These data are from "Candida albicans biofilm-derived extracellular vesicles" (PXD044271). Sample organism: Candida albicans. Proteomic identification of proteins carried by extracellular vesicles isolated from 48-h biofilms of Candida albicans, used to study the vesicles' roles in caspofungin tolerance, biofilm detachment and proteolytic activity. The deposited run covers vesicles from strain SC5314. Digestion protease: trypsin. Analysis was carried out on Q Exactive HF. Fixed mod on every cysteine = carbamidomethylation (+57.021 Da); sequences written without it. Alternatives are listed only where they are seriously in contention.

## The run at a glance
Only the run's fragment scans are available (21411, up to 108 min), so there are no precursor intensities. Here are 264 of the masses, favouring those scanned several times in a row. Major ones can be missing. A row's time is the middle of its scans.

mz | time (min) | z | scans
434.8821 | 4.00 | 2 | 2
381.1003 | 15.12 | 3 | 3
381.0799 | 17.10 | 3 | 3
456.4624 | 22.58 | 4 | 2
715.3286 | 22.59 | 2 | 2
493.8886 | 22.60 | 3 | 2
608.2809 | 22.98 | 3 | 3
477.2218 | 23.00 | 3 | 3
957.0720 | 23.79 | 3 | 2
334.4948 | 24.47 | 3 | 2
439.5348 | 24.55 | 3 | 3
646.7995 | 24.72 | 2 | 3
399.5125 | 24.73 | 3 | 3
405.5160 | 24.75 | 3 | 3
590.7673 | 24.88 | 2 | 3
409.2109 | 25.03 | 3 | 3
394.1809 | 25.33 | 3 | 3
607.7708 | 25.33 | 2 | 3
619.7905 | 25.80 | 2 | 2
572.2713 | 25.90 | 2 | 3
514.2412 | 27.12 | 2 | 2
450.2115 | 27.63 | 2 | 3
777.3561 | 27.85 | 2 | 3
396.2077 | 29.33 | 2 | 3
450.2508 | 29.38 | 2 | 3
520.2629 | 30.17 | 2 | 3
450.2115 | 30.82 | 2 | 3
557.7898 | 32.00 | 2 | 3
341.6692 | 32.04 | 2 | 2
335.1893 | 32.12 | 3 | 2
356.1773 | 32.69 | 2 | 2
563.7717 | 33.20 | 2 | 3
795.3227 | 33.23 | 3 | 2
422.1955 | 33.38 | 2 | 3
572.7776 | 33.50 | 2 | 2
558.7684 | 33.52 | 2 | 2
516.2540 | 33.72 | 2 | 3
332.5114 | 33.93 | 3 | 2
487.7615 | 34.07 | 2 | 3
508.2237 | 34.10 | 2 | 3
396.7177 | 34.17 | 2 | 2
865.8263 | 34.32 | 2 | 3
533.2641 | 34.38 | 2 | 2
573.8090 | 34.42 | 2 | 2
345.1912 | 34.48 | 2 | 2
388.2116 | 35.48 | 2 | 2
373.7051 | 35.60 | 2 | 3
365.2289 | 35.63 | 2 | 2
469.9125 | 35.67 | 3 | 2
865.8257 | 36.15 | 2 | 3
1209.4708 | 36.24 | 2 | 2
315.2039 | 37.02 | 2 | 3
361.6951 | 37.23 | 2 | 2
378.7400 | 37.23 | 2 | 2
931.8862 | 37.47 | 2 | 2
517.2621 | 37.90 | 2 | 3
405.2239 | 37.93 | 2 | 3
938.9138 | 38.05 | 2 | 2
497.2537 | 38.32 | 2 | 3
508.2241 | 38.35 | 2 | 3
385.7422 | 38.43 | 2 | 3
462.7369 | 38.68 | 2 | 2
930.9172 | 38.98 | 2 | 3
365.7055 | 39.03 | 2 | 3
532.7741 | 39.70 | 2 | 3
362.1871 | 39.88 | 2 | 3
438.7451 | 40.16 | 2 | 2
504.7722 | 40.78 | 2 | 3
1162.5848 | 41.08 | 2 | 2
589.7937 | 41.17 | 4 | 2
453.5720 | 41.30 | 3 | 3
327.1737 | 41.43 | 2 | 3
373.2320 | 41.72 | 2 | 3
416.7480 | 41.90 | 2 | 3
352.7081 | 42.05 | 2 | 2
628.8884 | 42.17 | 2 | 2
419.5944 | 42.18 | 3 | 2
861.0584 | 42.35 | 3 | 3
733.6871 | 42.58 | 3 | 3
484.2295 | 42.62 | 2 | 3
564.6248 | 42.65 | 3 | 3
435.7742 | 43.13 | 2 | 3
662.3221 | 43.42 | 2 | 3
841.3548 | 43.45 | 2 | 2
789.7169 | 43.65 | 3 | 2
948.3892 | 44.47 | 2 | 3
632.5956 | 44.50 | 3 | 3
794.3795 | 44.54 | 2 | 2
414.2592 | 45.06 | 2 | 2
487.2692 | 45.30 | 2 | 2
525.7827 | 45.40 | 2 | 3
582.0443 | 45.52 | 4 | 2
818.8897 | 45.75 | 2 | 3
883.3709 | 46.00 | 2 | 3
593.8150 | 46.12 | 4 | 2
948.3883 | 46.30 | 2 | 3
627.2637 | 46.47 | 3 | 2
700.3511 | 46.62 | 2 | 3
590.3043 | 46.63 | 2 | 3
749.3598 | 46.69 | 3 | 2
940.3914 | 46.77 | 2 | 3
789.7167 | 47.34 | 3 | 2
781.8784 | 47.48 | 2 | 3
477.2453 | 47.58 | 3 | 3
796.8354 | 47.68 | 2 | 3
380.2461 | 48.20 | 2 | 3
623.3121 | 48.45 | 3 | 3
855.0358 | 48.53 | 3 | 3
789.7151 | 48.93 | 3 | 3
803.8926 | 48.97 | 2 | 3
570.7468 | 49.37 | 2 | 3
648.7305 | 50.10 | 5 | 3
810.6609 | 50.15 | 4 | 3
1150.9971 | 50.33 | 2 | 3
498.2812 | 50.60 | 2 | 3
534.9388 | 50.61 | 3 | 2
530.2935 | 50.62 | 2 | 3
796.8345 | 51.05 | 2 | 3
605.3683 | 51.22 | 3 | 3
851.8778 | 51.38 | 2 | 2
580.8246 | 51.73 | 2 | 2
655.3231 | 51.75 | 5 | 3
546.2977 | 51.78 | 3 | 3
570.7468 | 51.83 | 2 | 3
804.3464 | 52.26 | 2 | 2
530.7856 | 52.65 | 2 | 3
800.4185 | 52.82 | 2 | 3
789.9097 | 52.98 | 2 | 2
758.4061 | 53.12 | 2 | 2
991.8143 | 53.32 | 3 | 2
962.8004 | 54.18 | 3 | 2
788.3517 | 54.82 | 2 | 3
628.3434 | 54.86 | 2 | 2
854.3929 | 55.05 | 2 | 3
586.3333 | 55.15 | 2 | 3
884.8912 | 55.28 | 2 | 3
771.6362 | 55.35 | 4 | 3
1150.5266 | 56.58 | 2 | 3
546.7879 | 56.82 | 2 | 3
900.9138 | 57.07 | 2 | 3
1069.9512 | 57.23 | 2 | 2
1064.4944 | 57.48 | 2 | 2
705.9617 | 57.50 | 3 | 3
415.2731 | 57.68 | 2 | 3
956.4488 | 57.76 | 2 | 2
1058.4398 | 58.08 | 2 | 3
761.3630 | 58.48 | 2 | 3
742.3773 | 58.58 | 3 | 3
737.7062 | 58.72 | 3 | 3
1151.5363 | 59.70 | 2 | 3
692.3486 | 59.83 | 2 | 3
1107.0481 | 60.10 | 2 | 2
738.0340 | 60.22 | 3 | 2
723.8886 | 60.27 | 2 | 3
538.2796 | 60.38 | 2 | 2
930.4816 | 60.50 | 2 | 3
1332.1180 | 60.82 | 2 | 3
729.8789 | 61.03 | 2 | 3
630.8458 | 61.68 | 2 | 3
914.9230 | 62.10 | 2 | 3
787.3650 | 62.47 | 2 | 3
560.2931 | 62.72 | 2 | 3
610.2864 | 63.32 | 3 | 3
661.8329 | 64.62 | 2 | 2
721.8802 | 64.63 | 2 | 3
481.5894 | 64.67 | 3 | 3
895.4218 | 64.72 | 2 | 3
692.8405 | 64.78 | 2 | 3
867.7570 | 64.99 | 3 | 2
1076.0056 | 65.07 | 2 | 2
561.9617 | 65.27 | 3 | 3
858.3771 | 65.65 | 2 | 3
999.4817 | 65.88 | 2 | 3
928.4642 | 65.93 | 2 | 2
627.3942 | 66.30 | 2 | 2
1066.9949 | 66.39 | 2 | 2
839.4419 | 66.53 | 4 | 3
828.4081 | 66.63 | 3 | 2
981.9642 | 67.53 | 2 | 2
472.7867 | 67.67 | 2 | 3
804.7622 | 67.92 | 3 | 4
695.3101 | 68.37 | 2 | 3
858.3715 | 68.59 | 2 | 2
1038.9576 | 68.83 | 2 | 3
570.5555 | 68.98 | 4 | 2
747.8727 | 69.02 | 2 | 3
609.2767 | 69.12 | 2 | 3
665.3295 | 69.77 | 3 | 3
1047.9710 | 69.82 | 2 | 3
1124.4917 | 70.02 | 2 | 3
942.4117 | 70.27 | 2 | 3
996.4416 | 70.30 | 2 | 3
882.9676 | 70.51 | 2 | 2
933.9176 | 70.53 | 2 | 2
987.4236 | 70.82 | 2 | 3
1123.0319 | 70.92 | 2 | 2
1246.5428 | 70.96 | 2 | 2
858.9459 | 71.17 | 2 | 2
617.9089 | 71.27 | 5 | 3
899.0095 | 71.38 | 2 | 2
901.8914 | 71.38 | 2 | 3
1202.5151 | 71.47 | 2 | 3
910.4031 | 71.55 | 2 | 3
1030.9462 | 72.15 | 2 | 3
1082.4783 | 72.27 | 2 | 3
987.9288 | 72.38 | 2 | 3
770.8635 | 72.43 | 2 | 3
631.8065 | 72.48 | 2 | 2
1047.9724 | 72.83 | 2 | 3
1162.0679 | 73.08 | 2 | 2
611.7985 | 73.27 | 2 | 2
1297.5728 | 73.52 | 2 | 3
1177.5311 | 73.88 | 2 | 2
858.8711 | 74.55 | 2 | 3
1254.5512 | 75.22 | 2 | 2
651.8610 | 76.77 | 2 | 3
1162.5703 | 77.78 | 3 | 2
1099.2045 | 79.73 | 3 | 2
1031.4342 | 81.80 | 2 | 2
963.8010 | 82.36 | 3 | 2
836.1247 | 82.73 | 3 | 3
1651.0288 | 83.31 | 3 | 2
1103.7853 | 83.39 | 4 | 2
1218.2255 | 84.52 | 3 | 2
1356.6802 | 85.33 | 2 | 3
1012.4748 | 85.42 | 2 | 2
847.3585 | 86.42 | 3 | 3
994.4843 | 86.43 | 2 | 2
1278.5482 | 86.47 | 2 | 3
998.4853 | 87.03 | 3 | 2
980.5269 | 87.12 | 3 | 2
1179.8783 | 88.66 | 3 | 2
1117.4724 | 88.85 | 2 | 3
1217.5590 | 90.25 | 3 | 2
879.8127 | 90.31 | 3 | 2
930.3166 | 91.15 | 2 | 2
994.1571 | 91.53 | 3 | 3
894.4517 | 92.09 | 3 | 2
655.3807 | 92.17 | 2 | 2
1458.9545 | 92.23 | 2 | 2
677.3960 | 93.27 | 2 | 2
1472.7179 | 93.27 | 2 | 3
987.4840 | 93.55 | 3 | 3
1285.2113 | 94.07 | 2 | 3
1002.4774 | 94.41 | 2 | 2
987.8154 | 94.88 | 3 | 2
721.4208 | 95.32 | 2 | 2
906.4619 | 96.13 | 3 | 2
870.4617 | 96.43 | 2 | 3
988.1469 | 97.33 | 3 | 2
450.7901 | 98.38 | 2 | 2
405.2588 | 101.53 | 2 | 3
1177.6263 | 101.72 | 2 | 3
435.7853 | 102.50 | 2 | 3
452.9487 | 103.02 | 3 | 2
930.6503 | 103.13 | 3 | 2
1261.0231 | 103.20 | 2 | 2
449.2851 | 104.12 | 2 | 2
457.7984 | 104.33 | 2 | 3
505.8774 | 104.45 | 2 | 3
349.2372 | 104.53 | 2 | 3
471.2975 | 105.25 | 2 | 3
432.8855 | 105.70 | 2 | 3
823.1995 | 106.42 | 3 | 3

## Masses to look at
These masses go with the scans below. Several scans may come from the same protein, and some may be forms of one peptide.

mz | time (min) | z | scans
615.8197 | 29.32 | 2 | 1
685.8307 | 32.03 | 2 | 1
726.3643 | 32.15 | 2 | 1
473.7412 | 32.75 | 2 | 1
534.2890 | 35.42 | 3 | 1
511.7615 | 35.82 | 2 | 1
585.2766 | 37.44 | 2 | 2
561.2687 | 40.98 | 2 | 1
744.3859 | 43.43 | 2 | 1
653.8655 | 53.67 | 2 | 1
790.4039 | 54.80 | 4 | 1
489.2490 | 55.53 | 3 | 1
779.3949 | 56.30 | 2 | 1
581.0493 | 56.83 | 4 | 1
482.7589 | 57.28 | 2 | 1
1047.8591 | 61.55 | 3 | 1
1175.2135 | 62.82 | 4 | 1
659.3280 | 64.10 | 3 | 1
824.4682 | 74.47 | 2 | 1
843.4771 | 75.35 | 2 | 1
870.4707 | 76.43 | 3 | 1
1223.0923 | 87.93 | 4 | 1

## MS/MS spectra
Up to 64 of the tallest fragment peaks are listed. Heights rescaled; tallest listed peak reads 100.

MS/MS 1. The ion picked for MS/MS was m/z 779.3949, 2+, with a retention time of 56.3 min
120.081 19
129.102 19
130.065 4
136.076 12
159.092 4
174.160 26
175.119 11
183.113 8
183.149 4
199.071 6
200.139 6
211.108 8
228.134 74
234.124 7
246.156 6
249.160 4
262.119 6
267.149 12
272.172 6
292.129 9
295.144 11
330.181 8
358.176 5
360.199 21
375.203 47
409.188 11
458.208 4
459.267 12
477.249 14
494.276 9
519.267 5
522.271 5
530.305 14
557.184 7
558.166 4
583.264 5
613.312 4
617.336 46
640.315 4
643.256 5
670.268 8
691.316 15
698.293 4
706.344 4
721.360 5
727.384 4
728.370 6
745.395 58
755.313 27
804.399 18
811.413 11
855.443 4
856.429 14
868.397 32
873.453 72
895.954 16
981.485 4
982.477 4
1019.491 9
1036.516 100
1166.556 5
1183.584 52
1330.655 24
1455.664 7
Proposed peptide: LNFFYQQSAVNAR (0.99)
From: Mitochondrial outer membrane protein porin (POR1, P83781)
Fragment matches:
120.08: immonium F
136.08: immonium Y
175.12: y1
200.14: a2
211.11: b2-NH3
228.13: b2
234.12: NF-CO internal
246.16: y2
262.12: NF internal
267.15: FF-CO internal
292.13: YQ internal
295.14: FF internal
358.18: b3-NH3
360.20: y3
375.20: b3
409.19: NFF internal
458.21: FFY internal
459.27: y4
494.28: a4
522.27: b4
530.31: y5
617.34: y6
727.38: y7-H2O
728.37: y7-NH3
745.40: y7
855.44: y8-H2O
856.43: y8-NH3
873.45: y8
1019.49: y9-NH3
1036.52: y9
1166.56: y10-NH3
1183.58: y10
1330.66: y11

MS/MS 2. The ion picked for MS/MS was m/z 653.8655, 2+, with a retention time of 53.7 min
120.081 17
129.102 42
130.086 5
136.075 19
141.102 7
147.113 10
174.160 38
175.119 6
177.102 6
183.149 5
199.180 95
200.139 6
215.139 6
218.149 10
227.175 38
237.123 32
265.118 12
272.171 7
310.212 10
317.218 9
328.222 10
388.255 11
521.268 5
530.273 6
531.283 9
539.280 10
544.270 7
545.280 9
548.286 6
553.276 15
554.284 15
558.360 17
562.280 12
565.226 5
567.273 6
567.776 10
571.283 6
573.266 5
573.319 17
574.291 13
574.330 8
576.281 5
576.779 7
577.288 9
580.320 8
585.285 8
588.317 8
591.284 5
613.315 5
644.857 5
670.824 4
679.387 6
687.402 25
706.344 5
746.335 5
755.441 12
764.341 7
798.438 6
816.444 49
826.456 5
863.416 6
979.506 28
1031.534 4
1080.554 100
Proposed peptide: LITYEEGLAVAK (0.99)
From: GTP-binding protein RHO3 (RHO3, A0A1D8PH96)
Fragment matches:
129.10: y1-H2O
130.09: y1-NH3
136.08: immonium Y
147.11: y1
199.18: a2
200.14: y2-H2O
215.14: IT internal
218.15: y2
227.18: b2
237.12: TY-CO internal
265.12: TY internal
310.21: b3-H2O
317.22: y3
328.22: b3
388.26: y4
558.36: y6
588.32: y11-H2O++
644.86: p-H2O++
687.40: y7
798.44: y8-H2O
816.44: y8
979.51: y9
1080.55: y10

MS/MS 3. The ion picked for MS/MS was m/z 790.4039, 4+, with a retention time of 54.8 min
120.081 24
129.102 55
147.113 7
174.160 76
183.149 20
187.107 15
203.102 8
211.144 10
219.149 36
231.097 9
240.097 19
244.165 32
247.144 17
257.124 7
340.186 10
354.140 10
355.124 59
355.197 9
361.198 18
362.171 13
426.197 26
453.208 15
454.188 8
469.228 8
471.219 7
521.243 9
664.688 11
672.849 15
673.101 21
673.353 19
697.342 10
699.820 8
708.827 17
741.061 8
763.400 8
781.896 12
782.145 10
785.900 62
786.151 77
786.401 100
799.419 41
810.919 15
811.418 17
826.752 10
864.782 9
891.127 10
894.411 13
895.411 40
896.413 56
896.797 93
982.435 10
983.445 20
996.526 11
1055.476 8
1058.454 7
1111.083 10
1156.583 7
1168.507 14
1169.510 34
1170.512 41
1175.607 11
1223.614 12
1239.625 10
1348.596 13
Proposed peptide: QQDVPLEELDQRPQINVNDKPITDEPK (0.90)
From: Uncharacterized protein (CAALFM_C401230CA, Q5AMI0)
Fragment matches:
129.10: y1-H2O
147.11: y1
187.11: y3++
240.10: b2-NH3
244.17: y2
257.12: b2
340.19: PLE internal
354.14: b3-H2O
355.12: b3-NH3
355.20: y3-H2O
453.21: b4-H2O
454.19: b4-NH3
469.23: PLEE internal
471.22: b4
664.69: y17+++
697.34: PLEELD internal
785.90: p-H2O++++
786.15: p-NH3++++
786.40: p-NH3++++ M+1
799.42: y7
826.75: y21+++
891.13: b23+++
896.80: y23+++
996.53: y17++
1156.58: y10
1239.63: y21++

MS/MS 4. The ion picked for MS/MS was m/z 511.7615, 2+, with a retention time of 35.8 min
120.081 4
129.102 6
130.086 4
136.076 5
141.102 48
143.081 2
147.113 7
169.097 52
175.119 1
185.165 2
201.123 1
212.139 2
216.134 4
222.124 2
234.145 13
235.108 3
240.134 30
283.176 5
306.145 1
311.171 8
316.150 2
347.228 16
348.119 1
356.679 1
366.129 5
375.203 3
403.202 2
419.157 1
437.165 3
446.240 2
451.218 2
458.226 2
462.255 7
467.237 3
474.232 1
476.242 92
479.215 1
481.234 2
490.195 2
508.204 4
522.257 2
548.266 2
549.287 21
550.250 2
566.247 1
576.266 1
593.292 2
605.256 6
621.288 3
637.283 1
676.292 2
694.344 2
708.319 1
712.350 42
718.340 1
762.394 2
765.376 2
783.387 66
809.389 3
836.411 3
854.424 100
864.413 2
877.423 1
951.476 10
Proposed peptide: APAAYSDLSK (0.99)
From: Mitochondrial outer membrane protein porin (POR1, P83781)
Fragment matches:
129.10: y1-H2O
130.09: y1-NH3
136.08: immonium Y
141.10: a2
143.08: AA internal
147.11: y1
169.10: b2
201.12: LS internal
212.14: a3
216.13: y2-H2O
222.12: b3-H2O
234.15: y2
235.11: AY internal
240.13: b3
283.18: a4
306.15: AAY internal
311.17: b4
316.15: SDL internal
347.23: y3
348.12: YSD-H2O internal
356.68: y6++
366.13: YSD internal
437.17: AYSD internal
446.24: a5
462.26: y4
467.24: y9-H2O++
474.23: b5
476.24: y9++
479.22: YSDL internal
549.29: y5
605.26: PAAYSD internal
676.29: b7
694.34: y6-H2O
712.35: y6
765.38: y7-H2O
783.39: y7
836.41: y8-H2O
854.42: y8
951.48: y9

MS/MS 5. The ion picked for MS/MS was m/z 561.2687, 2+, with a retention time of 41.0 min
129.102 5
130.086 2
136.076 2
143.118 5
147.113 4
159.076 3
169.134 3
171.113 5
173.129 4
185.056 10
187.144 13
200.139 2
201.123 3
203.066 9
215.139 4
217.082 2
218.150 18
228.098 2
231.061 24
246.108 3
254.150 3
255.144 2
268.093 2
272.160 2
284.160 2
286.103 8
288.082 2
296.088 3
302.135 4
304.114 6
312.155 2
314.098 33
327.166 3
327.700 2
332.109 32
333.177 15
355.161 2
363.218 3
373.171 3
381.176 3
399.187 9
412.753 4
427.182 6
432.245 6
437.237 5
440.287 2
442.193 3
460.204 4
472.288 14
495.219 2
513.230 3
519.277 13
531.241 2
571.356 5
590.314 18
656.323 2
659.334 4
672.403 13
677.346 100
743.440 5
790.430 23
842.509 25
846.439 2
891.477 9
Proposed peptide: DDTISASVDAK (0.99)
From: Mitochondrial outer membrane protein porin (POR1, P83781)
Fragment matches:
129.10: y1-H2O
130.09: y1-NH3
147.11: y1
159.08: SA internal
187.14: TI-CO internal
200.14: y2-H2O
201.12: y2-NH3
203.07: a2
215.14: TI internal
217.08: DT internal
218.15: y2
228.10: SAS-H2O internal
231.06: b2
246.11: SAS internal
254.15: ISA-H2O internal
272.16: ISA internal
302.14: SVD internal
304.11: a3
314.10: b3-H2O
332.11: b3
333.18: y3
373.17: ASVD internal
427.18: b4-H2O
432.25: y4
437.24: y9-H2O++
519.28: y5
590.31: y6
659.33: y7-H2O
677.35: y7
790.43: y8
891.48: y9

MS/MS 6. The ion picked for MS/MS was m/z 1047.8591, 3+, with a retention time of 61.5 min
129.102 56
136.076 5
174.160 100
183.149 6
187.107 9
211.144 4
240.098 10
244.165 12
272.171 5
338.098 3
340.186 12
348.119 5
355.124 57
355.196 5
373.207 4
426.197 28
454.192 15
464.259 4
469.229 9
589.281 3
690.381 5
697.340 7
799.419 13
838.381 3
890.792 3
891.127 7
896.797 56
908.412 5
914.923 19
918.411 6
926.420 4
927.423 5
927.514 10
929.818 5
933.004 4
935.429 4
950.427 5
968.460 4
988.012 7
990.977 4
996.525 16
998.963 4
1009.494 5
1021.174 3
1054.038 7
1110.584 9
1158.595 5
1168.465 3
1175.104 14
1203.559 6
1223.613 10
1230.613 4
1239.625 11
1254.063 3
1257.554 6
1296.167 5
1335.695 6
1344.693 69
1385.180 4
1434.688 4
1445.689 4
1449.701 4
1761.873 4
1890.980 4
Compared with scan 3, the neutral mass is about 17.03 Da lighter. The peaks in common include that scan's y2, y3++, y7, y17++ and y21++. Shifted by that mass: that scan's b2 to 240.10, b4 to 454.19.
Proposed peptide: (pyro)-QQDVPLEELDQRPQINVNDKPITDEPK (0.99)
From: Uncharacterized protein (CAALFM_C401230CA, Q5AMI0)
Fragment matches:
129.10: y1-H2O
183.15: PL-CO internal
187.11: y3++
211.14: PL internal
240.10: b2
244.17: y2
338.10: b3-NH3
340.19: PLE internal
355.12: b3
355.20: y3-H2O
373.21: y3
426.20: a4
454.19: b4
464.26: y8++
469.23: PLEE internal
589.28: y5
697.34: PLEELD internal
799.42: y7
927.51: y8
929.82: y24+++
988.01: y17-NH3++
996.53: y17++
1054.04: y18++
1110.58: y19++
1175.10: y20++
1230.61: y21-H2O++
1239.63: y21++
1296.17: y22++
1335.70: y23-H2O++
1344.69: y23++
1385.18: b24++
1434.69: b12
1449.70: b25++

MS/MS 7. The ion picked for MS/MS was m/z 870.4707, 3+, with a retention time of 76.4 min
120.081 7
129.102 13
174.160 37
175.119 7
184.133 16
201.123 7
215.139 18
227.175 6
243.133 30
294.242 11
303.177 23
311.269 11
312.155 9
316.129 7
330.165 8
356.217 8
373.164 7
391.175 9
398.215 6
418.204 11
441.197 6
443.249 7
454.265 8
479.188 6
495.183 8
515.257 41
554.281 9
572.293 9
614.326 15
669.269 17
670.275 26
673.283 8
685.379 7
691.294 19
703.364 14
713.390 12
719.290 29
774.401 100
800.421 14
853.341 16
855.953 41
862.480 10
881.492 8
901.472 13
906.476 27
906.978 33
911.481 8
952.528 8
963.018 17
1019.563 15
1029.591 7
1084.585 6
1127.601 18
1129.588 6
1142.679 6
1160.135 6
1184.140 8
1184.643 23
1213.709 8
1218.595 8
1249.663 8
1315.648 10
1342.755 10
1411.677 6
Proposed peptide: IELSELLTPGLKGELDTSVVPN(deam)GAR (0.99)
From: Mitochondrial outer membrane protein porin (POR1, P83781)
Fragment matches:
175.12: y1
215.14: a2
243.13: b2
303.18: y3
312.16: VPN(deam) internal
330.17: ELS internal
356.22: b3
418.20: y4
443.25: b4
515.26: y5
554.28: b5-H2O
572.29: b5
614.33: y6
685.38: b6
713.39: y7
800.42: y8
855.95: y17++
881.49: b8-H2O
901.47: y9
906.48: y18++
906.98: y18++ M+1
963.02: y19++
1019.56: y20++
1127.60: y22++
1129.59: y11
1184.14: y23++
1315.65: y13

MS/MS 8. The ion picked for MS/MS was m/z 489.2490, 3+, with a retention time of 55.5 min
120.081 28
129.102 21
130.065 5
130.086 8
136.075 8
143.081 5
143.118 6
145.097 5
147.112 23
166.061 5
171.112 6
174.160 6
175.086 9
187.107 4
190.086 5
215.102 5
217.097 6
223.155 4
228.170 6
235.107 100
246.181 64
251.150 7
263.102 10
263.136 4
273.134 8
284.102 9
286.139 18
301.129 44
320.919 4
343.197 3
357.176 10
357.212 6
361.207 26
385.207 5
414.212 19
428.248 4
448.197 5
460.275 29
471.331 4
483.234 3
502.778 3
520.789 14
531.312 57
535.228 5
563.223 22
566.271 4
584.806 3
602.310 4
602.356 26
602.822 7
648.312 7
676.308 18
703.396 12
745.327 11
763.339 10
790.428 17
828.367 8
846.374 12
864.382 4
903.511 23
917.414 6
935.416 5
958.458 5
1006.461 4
Proposed peptide: DFYHLSTAAVDVK (0.99)
From: Mitochondrial outer membrane protein porin (POR1, P83781)
Fragment matches:
120.08: immonium F
129.10: y1-H2O
130.09: y1-NH3
136.08: immonium Y
143.08: AA internal
143.12: AV-CO internal
147.11: y1
171.11: AV internal
187.11: VD-CO internal
215.10: VD internal
223.16: HL-CO internal
228.17: y2-H2O
235.11: a2
246.18: y2
251.15: HL internal
263.10: b2
273.13: YH-CO internal
286.14: AVD internal
301.13: YH internal
343.20: y3-H2O
357.18: AAVD internal
361.21: y3
385.21: AVDV internal
414.21: YHL internal
448.20: FYH internal
460.28: y4
520.79: y10++
531.31: y5
535.23: a4
563.22: b4
648.31: a5
676.31: b5
703.40: y7
745.33: b6-H2O
763.34: b6
790.43: y8
846.37: b7-H2O
864.38: b7
903.51: y9
917.41: b8-H2O
935.42: b8
1006.46: b9

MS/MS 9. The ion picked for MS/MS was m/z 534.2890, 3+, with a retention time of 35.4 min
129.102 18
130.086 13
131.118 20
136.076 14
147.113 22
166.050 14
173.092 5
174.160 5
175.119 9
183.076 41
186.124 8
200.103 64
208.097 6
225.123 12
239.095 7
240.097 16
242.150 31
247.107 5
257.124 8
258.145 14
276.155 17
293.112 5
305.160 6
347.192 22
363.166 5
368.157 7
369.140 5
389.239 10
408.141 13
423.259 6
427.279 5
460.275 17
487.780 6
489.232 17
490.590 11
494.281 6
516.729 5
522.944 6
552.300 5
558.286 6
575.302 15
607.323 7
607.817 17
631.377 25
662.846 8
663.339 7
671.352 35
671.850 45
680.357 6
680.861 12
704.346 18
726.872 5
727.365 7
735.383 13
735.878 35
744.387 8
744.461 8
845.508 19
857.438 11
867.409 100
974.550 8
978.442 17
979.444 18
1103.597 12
Proposed peptide: LQQQEETINKLEK (0.99)
From: ATPase inhibitor, mitochondrial (CAALFM_C104360CA, A0A1D8PD97)
Fragment matches:
129.10: y1-H2O
130.09: y1-NH3
147.11: y1
225.12: b2-NH3
242.15: b2
258.15: y2-H2O
276.16: y2
389.24: y3
423.26: y7++
487.78: y8++
552.30: y9++
607.32: y10-H2O++
607.82: y10-NH3++
631.38: y5
671.35: y11-H2O++
671.85: y11-NH3++
680.36: y11++
735.38: y12-H2O++
735.88: y12-NH3++
744.39: y12++
744.46: y6
845.51: y7
974.55: y8
1103.60: y9

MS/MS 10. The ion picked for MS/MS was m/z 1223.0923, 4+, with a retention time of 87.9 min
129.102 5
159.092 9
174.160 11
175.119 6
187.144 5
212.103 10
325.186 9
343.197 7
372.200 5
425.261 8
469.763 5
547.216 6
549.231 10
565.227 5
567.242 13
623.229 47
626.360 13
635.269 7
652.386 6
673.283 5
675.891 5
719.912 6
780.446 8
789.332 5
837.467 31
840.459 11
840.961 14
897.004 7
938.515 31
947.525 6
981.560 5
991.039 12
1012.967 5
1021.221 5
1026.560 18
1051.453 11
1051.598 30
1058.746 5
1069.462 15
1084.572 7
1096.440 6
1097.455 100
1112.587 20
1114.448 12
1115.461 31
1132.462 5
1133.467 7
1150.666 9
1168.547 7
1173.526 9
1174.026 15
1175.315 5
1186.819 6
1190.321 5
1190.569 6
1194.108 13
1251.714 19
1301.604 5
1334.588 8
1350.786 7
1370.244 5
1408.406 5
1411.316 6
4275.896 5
Proposed peptide: no peptide assigned

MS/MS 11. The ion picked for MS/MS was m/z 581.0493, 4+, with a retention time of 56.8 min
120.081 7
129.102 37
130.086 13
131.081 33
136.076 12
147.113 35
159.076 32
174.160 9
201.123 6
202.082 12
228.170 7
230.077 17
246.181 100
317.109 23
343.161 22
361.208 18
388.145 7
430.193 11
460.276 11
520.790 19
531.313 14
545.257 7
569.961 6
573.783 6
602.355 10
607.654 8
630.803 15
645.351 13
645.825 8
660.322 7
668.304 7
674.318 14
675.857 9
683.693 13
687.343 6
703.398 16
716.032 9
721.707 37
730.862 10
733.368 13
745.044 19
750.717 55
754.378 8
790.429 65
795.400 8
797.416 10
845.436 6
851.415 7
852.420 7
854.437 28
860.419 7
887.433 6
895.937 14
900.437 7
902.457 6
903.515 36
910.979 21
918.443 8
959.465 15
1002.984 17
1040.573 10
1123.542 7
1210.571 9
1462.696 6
Compared with scan 8, this peptide measures about 855.44 Da heavier. Recurring here: scan 8's y2, y3, y4, y5, y7, y8, y9 and y10++.
Proposed peptide: ASNDLINKDFYHLSTAAVDVK (0.99)
From: Mitochondrial outer membrane protein porin (POR1, P83781)
Fragment matches:
120.08: immonium F
129.10: y1-H2O
130.09: y1-NH3
131.08: a2
136.08: immonium Y
147.11: y1
159.08: b2
201.12: LS internal
202.08: SN internal
228.17: y2-H2O
230.08: ND internal
246.18: y2
317.11: SND internal
343.16: NDL internal
361.21: y3
388.15: b4
430.19: SNDL internal
460.28: y4
520.79: y10++
531.31: y5
569.96: y15+++
602.36: y6
607.65: y16+++
645.35: y17+++
675.86: y12++
683.69: y18+++
703.40: y7
721.71: y19+++
733.37: y13++
750.72: y20+++
790.43: y8
797.42: y14++
845.44: y15-H2O++
851.42: b15-H2O++
854.44: y15++
860.42: b15++
887.43: b16-NH3++
895.94: b16++
903.52: y9
910.98: y16++
1040.57: y10

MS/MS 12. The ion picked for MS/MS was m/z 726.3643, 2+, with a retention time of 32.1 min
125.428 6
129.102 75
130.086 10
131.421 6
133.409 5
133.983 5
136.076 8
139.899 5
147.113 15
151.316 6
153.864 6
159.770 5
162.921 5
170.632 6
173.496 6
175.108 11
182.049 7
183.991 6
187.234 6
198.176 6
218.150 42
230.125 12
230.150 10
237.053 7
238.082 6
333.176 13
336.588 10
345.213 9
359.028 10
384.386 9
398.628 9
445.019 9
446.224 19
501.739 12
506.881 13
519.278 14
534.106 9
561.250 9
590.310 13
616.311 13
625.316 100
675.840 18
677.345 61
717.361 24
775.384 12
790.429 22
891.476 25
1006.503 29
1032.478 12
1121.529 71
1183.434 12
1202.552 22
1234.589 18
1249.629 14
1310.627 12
Relative to scan 5, this peptide measures about 330.19 Da heavier. The peaks in common include scan 5's y1, y2, y3, y5, y6, y7, y8 and y9. Shifted by that mass: that scan's b2 to 561.25 (b5 here).
Proposed peptide: TTKDDTISASVDAK (0.99)
From: Mitochondrial outer membrane protein porin (POR1, P83781)
Fragment matches:
129.10: y1-H2O
130.09: y1-NH3
147.11: y1
175.11: a2
218.15: y2
230.15: TK internal
333.18: y3
446.22: b4
501.74: b10-H2O++
519.28: y5
561.25: b5
590.31: y6
616.31: y12-H2O++
625.32: y12++
675.84: y13++
677.35: y7
717.36: p-H2O++
775.38: b7
790.43: y8
891.48: y9
1006.50: y10
1121.53: y11
1249.63: y12

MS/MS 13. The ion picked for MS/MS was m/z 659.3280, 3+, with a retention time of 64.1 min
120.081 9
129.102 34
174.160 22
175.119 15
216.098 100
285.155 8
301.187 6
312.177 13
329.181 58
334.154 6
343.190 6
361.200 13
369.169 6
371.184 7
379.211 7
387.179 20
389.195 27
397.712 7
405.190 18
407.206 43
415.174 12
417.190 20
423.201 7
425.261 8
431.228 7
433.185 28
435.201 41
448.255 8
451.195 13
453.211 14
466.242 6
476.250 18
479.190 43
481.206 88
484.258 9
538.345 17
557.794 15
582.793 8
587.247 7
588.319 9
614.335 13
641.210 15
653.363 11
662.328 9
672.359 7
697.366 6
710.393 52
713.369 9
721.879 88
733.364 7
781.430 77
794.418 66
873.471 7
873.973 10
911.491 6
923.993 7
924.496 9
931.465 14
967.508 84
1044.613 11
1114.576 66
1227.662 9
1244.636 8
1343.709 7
Proposed peptide: not identified
A peptide near this m/z would explain some peaks: KTGVFVVEALHPFEVFR (3+, m/z 659.03): y1 175.12, y5 697.37, y6 794.42, b10 1044.61, y10 1244.64, y11 1343.71

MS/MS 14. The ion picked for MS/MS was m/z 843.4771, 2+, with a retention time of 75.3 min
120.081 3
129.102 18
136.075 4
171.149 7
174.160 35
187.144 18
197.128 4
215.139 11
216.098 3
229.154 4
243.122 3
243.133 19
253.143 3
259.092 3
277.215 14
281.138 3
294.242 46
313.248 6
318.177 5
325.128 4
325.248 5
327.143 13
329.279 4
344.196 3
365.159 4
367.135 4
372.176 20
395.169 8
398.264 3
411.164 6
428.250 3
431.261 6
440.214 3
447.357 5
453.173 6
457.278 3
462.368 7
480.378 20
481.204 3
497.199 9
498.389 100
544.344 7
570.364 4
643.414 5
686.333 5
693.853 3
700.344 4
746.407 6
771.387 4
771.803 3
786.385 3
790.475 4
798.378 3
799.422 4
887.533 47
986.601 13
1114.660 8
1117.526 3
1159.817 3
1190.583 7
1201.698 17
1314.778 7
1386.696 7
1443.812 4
Proposed peptide: IEELSQVPFVILGNK (0.99)
From: Small COPII coat GTPase SAR1 (SAR1, Q59S78)
Fragment matches:
120.08: immonium F
129.10: y1-H2O
215.14: a2
243.13: b2
318.18: y3
344.20: VPF internal
372.18: b3
428.25: LSQV internal
431.26: y4
457.28: PFVI internal
544.34: y5
570.36: PFVIL internal
643.41: y6
700.34: b6
790.48: y7
799.42: b7
887.53: y8
986.60: y9
1114.66: y10
1201.70: y11
1314.78: y12
1443.81: y13

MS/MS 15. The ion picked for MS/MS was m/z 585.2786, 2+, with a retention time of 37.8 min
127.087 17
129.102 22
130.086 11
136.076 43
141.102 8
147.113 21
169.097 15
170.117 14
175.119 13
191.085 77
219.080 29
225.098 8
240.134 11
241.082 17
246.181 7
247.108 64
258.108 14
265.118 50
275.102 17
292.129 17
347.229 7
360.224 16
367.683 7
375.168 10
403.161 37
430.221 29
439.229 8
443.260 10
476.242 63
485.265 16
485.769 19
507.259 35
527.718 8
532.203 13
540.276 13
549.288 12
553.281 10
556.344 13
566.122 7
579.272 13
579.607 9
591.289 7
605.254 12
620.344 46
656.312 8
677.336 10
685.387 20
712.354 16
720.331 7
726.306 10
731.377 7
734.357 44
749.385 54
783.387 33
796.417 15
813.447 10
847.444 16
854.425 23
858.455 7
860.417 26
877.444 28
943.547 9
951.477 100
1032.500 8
Compared with scan 4, the neutral mass is about 147.03 Da heavier. Shared peaks include scan 4's y1, y3, y5, y6, y7, y8, y9 and y9++.
Proposed peptide: M(ox)APAAYSDLSK (0.98)
From: Mitochondrial outer membrane protein porin (POR1, P83781)
Fragment matches:
129.10: y1-H2O
130.09: y1-NH3
136.08: immonium Y
147.11: y1
191.09: a2
219.08: b2
240.13: APA internal
347.23: y3
476.24: y9++
549.29: y5
553.28: p-CH4SO++
605.25: PAAYSD internal
712.35: y6
783.39: y7
854.43: y8
951.48: y9
Another precursor seems to contribute: EYQELM(ox)NVK (2+, m/z 585.28): y2 246.18, y3 360.22, y4 507.26, y5 620.34, y6 749.39, y7 877.44

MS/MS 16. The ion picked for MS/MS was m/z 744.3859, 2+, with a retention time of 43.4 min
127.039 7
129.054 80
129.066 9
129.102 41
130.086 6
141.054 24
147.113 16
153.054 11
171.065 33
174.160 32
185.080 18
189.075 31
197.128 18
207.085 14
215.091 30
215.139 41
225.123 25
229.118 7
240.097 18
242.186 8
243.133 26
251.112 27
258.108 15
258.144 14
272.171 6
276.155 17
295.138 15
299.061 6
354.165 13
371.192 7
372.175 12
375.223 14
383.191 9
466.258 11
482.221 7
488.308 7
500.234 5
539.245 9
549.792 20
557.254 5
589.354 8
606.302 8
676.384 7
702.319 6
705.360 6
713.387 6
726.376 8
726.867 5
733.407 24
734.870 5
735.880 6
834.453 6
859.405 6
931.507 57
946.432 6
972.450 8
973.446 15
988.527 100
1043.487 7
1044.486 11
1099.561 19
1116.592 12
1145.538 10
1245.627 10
Proposed peptide: ELEQGPTGSTLVEK (0.99)
From: FK506-binding protein 3 (FPR3, Q59VR3)
Fragment matches:
129.10: y1-H2O
130.09: y1-NH3
147.11: y1
215.14: a2
225.12: b2-H2O
229.12: VE internal
240.10: EQ-H2O internal
243.13: b2
258.11: EQ internal
258.14: y2-H2O
276.16: y2
354.17: b3-H2O
371.19: LEQ internal
372.18: b3
375.22: y3
466.26: y9++
482.22: b4-H2O
488.31: y4
500.23: b4
539.25: b5-H2O
549.79: y11-H2O++
557.25: b5
589.35: y5
676.38: y6
733.41: y7
834.45: y8
931.51: y9
988.53: y10
1099.56: y11-NH3
1116.59: y11
1245.63: y12

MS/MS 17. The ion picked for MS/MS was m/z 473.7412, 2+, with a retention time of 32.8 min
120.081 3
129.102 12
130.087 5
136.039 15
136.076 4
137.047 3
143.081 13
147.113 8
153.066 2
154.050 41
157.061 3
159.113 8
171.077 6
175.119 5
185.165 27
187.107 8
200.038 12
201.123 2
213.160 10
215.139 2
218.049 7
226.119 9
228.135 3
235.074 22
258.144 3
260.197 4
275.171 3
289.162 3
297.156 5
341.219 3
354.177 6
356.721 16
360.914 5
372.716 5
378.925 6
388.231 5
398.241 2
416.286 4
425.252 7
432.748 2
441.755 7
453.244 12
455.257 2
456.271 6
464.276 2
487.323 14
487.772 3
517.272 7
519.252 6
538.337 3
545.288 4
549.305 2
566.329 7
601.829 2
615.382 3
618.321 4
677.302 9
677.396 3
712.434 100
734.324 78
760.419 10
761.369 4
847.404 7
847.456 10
Proposed peptide: VLGCEVNR (0.99)
From: Trehalose-phosphatase (TPS2, Q5AI14)
Fragment matches:
175.12: y1
185.17: a2
213.16: b2
289.16: y2
388.23: y3
517.27: y4
677.30: y5
734.32: y6
847.40: y7

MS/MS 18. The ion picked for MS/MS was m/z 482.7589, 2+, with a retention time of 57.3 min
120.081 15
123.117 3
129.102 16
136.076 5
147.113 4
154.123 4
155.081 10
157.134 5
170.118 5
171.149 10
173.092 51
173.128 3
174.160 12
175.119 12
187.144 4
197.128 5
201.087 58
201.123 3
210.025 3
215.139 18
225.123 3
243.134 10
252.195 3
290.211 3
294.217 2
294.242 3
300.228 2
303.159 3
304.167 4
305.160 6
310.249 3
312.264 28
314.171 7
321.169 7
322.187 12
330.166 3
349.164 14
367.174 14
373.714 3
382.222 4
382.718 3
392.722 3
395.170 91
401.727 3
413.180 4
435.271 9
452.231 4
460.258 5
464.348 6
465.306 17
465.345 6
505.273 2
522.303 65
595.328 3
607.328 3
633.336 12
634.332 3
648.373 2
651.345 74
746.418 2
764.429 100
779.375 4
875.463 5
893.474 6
Proposed peptide: AELESLFR (0.99)
From: Small COPII coat GTPase SAR1 (SAR1, Q59S78)
Fragment matches:
120.08: immonium F
173.09: a2
173.13: SL-CO internal
175.12: y1
201.09: b2
201.12: SL internal
215.14: EL-CO internal
225.12: EL-H2O internal
243.13: EL internal
305.16: y2-NH3
314.17: b3
322.19: y2
330.17: LES internal
373.71: y6-H2O++
382.72: y6++
435.27: y3
505.27: y4-NH3
522.30: y4
633.34: y5-H2O
651.35: y5
746.42: y6-H2O
764.43: y6
875.46: y7-H2O
893.47: y7

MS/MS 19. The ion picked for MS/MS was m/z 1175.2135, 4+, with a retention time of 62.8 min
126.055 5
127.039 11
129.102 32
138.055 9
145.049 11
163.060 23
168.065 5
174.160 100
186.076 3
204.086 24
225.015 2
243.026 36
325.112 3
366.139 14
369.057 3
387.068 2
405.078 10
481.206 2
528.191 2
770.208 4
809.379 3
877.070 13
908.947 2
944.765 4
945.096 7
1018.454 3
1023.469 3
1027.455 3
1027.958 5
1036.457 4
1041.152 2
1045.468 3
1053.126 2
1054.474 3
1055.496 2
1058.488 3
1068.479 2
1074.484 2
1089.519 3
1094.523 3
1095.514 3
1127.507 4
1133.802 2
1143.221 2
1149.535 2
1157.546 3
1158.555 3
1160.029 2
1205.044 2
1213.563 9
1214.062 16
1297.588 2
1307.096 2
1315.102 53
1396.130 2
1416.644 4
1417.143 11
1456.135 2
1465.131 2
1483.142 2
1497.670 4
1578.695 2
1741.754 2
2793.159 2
Proposed peptide: unidentified

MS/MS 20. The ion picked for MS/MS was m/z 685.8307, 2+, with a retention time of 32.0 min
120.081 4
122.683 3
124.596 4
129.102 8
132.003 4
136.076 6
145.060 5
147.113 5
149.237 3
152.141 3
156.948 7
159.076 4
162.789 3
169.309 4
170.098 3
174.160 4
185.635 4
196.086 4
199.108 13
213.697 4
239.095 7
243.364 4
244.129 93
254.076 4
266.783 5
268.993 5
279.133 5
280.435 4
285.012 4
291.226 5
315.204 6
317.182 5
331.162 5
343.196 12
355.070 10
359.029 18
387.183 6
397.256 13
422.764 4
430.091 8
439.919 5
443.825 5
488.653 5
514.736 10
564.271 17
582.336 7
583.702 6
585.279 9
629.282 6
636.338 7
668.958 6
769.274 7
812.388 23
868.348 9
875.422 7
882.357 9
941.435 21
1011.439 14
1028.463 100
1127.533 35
Proposed peptide: SGVVSEDDANHIK (0.99)
From: V-type proton ATPase subunit H (VMA13, A0A1D8PSX0)
Fragment matches:
129.10: y1-H2O
145.06: b2
147.11: y1
244.13: b3
315.20: a4
343.20: b4
397.26: y3
514.74: y9++
564.27: y10++
582.34: y5
812.39: y7
941.44: y8
1011.44: y9-NH3
1028.46: y9
1127.53: y10

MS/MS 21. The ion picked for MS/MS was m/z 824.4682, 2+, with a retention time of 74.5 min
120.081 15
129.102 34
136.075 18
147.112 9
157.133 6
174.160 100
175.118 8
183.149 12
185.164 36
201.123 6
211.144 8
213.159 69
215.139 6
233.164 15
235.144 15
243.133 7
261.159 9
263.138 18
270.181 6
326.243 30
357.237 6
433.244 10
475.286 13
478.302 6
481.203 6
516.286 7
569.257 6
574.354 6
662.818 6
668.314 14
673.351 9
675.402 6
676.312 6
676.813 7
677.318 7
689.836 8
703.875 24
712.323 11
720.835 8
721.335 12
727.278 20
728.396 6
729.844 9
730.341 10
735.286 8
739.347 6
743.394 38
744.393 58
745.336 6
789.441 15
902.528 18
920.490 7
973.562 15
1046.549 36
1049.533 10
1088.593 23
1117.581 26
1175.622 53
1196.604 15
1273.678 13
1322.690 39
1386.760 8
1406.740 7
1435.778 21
Proposed peptide: VLLFSDALNTVNTLK (0.99)
From: V-type proton ATPase subunit H (VMA13, A0A1D8PSX0)
Fragment matches:
120.08: immonium F
129.10: y1-H2O
147.11: y1
185.16: a2
213.16: b2
326.24: b3
475.29: y4
574.35: y5
675.40: y6
728.40: b7-H2O
789.44: y7
902.53: y8
973.56: y9
1088.59: y10
1175.62: y11
1322.69: y12
1435.78: y13

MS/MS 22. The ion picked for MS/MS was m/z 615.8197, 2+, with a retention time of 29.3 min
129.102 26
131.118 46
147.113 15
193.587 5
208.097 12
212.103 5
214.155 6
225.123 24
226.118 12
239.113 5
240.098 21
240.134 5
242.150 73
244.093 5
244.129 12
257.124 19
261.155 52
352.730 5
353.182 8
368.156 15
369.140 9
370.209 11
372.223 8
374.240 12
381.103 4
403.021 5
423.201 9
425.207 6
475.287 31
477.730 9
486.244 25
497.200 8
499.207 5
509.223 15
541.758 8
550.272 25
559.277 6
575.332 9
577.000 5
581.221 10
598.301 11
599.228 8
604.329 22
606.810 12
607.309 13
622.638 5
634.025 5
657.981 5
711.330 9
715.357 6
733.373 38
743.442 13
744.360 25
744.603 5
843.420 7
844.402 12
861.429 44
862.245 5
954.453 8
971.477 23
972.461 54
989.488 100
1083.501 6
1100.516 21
Against scan 9, the neutral mass is about 370.22 Da lighter. Shared peaks include that scan's b2 and y1. Shifted by that mass: that scan's y5 to 261.16 (y2 here), y6 to 374.24 (y3 here), y7 to 475.29 (y4 here), y8 to 604.33 (y5 here), y9 to 733.37 (y6 here).
Proposed peptide: LQQQEETINK (0.99)
From: ATPase inhibitor, mitochondrial (CAALFM_C104360CA, A0A1D8PD97)
Fragment matches:
129.10: y1-H2O
147.11: y1
214.16: a2
225.12: b2-NH3
242.15: b2
244.13: y2-NH3
257.12: QQ internal
261.16: y2
353.18: b3-NH3
370.21: b3
374.24: y3
475.29: y4
486.24: y8-H2O++
550.27: y9-H2O++
559.28: y9++
604.33: y5
606.81: p-H2O++
607.31: p-NH3++
715.36: y6-H2O
733.37: y6
843.42: y7-H2O
844.40: y7-NH3
861.43: y7
971.48: y8-H2O
972.46: y8-NH3
989.49: y8
1100.52: y9-NH3

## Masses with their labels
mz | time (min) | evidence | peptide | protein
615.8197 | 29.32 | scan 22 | LQQQEETINK | ATPase inhibitor, mitochondrial (A0A1D8PD97)
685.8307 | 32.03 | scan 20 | SGVVSEDDANHIK | VMA13
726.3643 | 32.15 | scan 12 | TTKDDTISASVDAK | POR1
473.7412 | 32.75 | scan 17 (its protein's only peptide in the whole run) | VLGCEVNR | TPS2 (rests on one peptide)
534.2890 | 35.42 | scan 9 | LQQQEETINKLEK | ATPase inhibitor, mitochondrial (A0A1D8PD97)
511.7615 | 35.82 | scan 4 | APAAYSDLSK | POR1
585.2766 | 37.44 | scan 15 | M(ox)APAAYSDLSK | POR1
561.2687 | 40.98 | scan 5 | DDTISASVDAK | POR1
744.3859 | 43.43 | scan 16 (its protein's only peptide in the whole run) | ELEQGPTGSTLVEK | FPR3 (rests on one peptide)
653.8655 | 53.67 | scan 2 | LITYEEGLAVAK | RHO3
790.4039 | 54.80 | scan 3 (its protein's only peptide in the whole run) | QQDVPLEELDQRPQINVNDKPITDEPK | Uncharacterized protein (Q5AMI0) (rests on one peptide)
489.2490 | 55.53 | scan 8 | DFYHLSTAAVDVK | POR1
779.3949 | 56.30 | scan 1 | LNFFYQQSAVNAR | POR1
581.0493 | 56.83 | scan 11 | ASNDLINKDFYHLSTAAVDVK | POR1
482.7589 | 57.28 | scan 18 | AELESLFR | SAR1
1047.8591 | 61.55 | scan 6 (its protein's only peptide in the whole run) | (pyro)-QQDVPLEELDQRPQINVNDKPITDEPK | Uncharacterized protein (Q5AMI0) (rests on one peptide)
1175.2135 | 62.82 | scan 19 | unlabelled | -
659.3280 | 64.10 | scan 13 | unlabelled | -
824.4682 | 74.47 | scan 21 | VLLFSDALNTVNTLK | VMA13
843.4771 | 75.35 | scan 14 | IEELSQVPFVILGNK | SAR1
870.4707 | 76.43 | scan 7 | IELSELLTPGLKGELDTSVVPN(deam)GAR | POR1
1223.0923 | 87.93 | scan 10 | unlabelled | -

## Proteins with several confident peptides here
- Scans 1, 4, 5, 7, 8, 11, 12 and 15: 8 peptides of Mitochondrial outer membrane protein porin (POR1, P83781). These scans cover residues 1-32, 47-60, 84-108 and 112-124 of its 282 residues.
- Scans 9 and 22: 2 peptides of ATPase inhibitor, mitochondrial (CAALFM_C104360CA, A0A1D8PD97). These scans cover residues 62-74 of its 83 residues.
- Scans 14 and 18: 2 peptides of Small COPII coat GTPase SAR1 (SAR1, Q59S78). These scans cover residues 108-130 of its 190 residues.
- Scans 20 and 21: 2 peptides of V-type proton ATPase subunit H (VMA13, A0A1D8PSX0). These scans cover residues 35-47 and 298-312 of its 469 residues.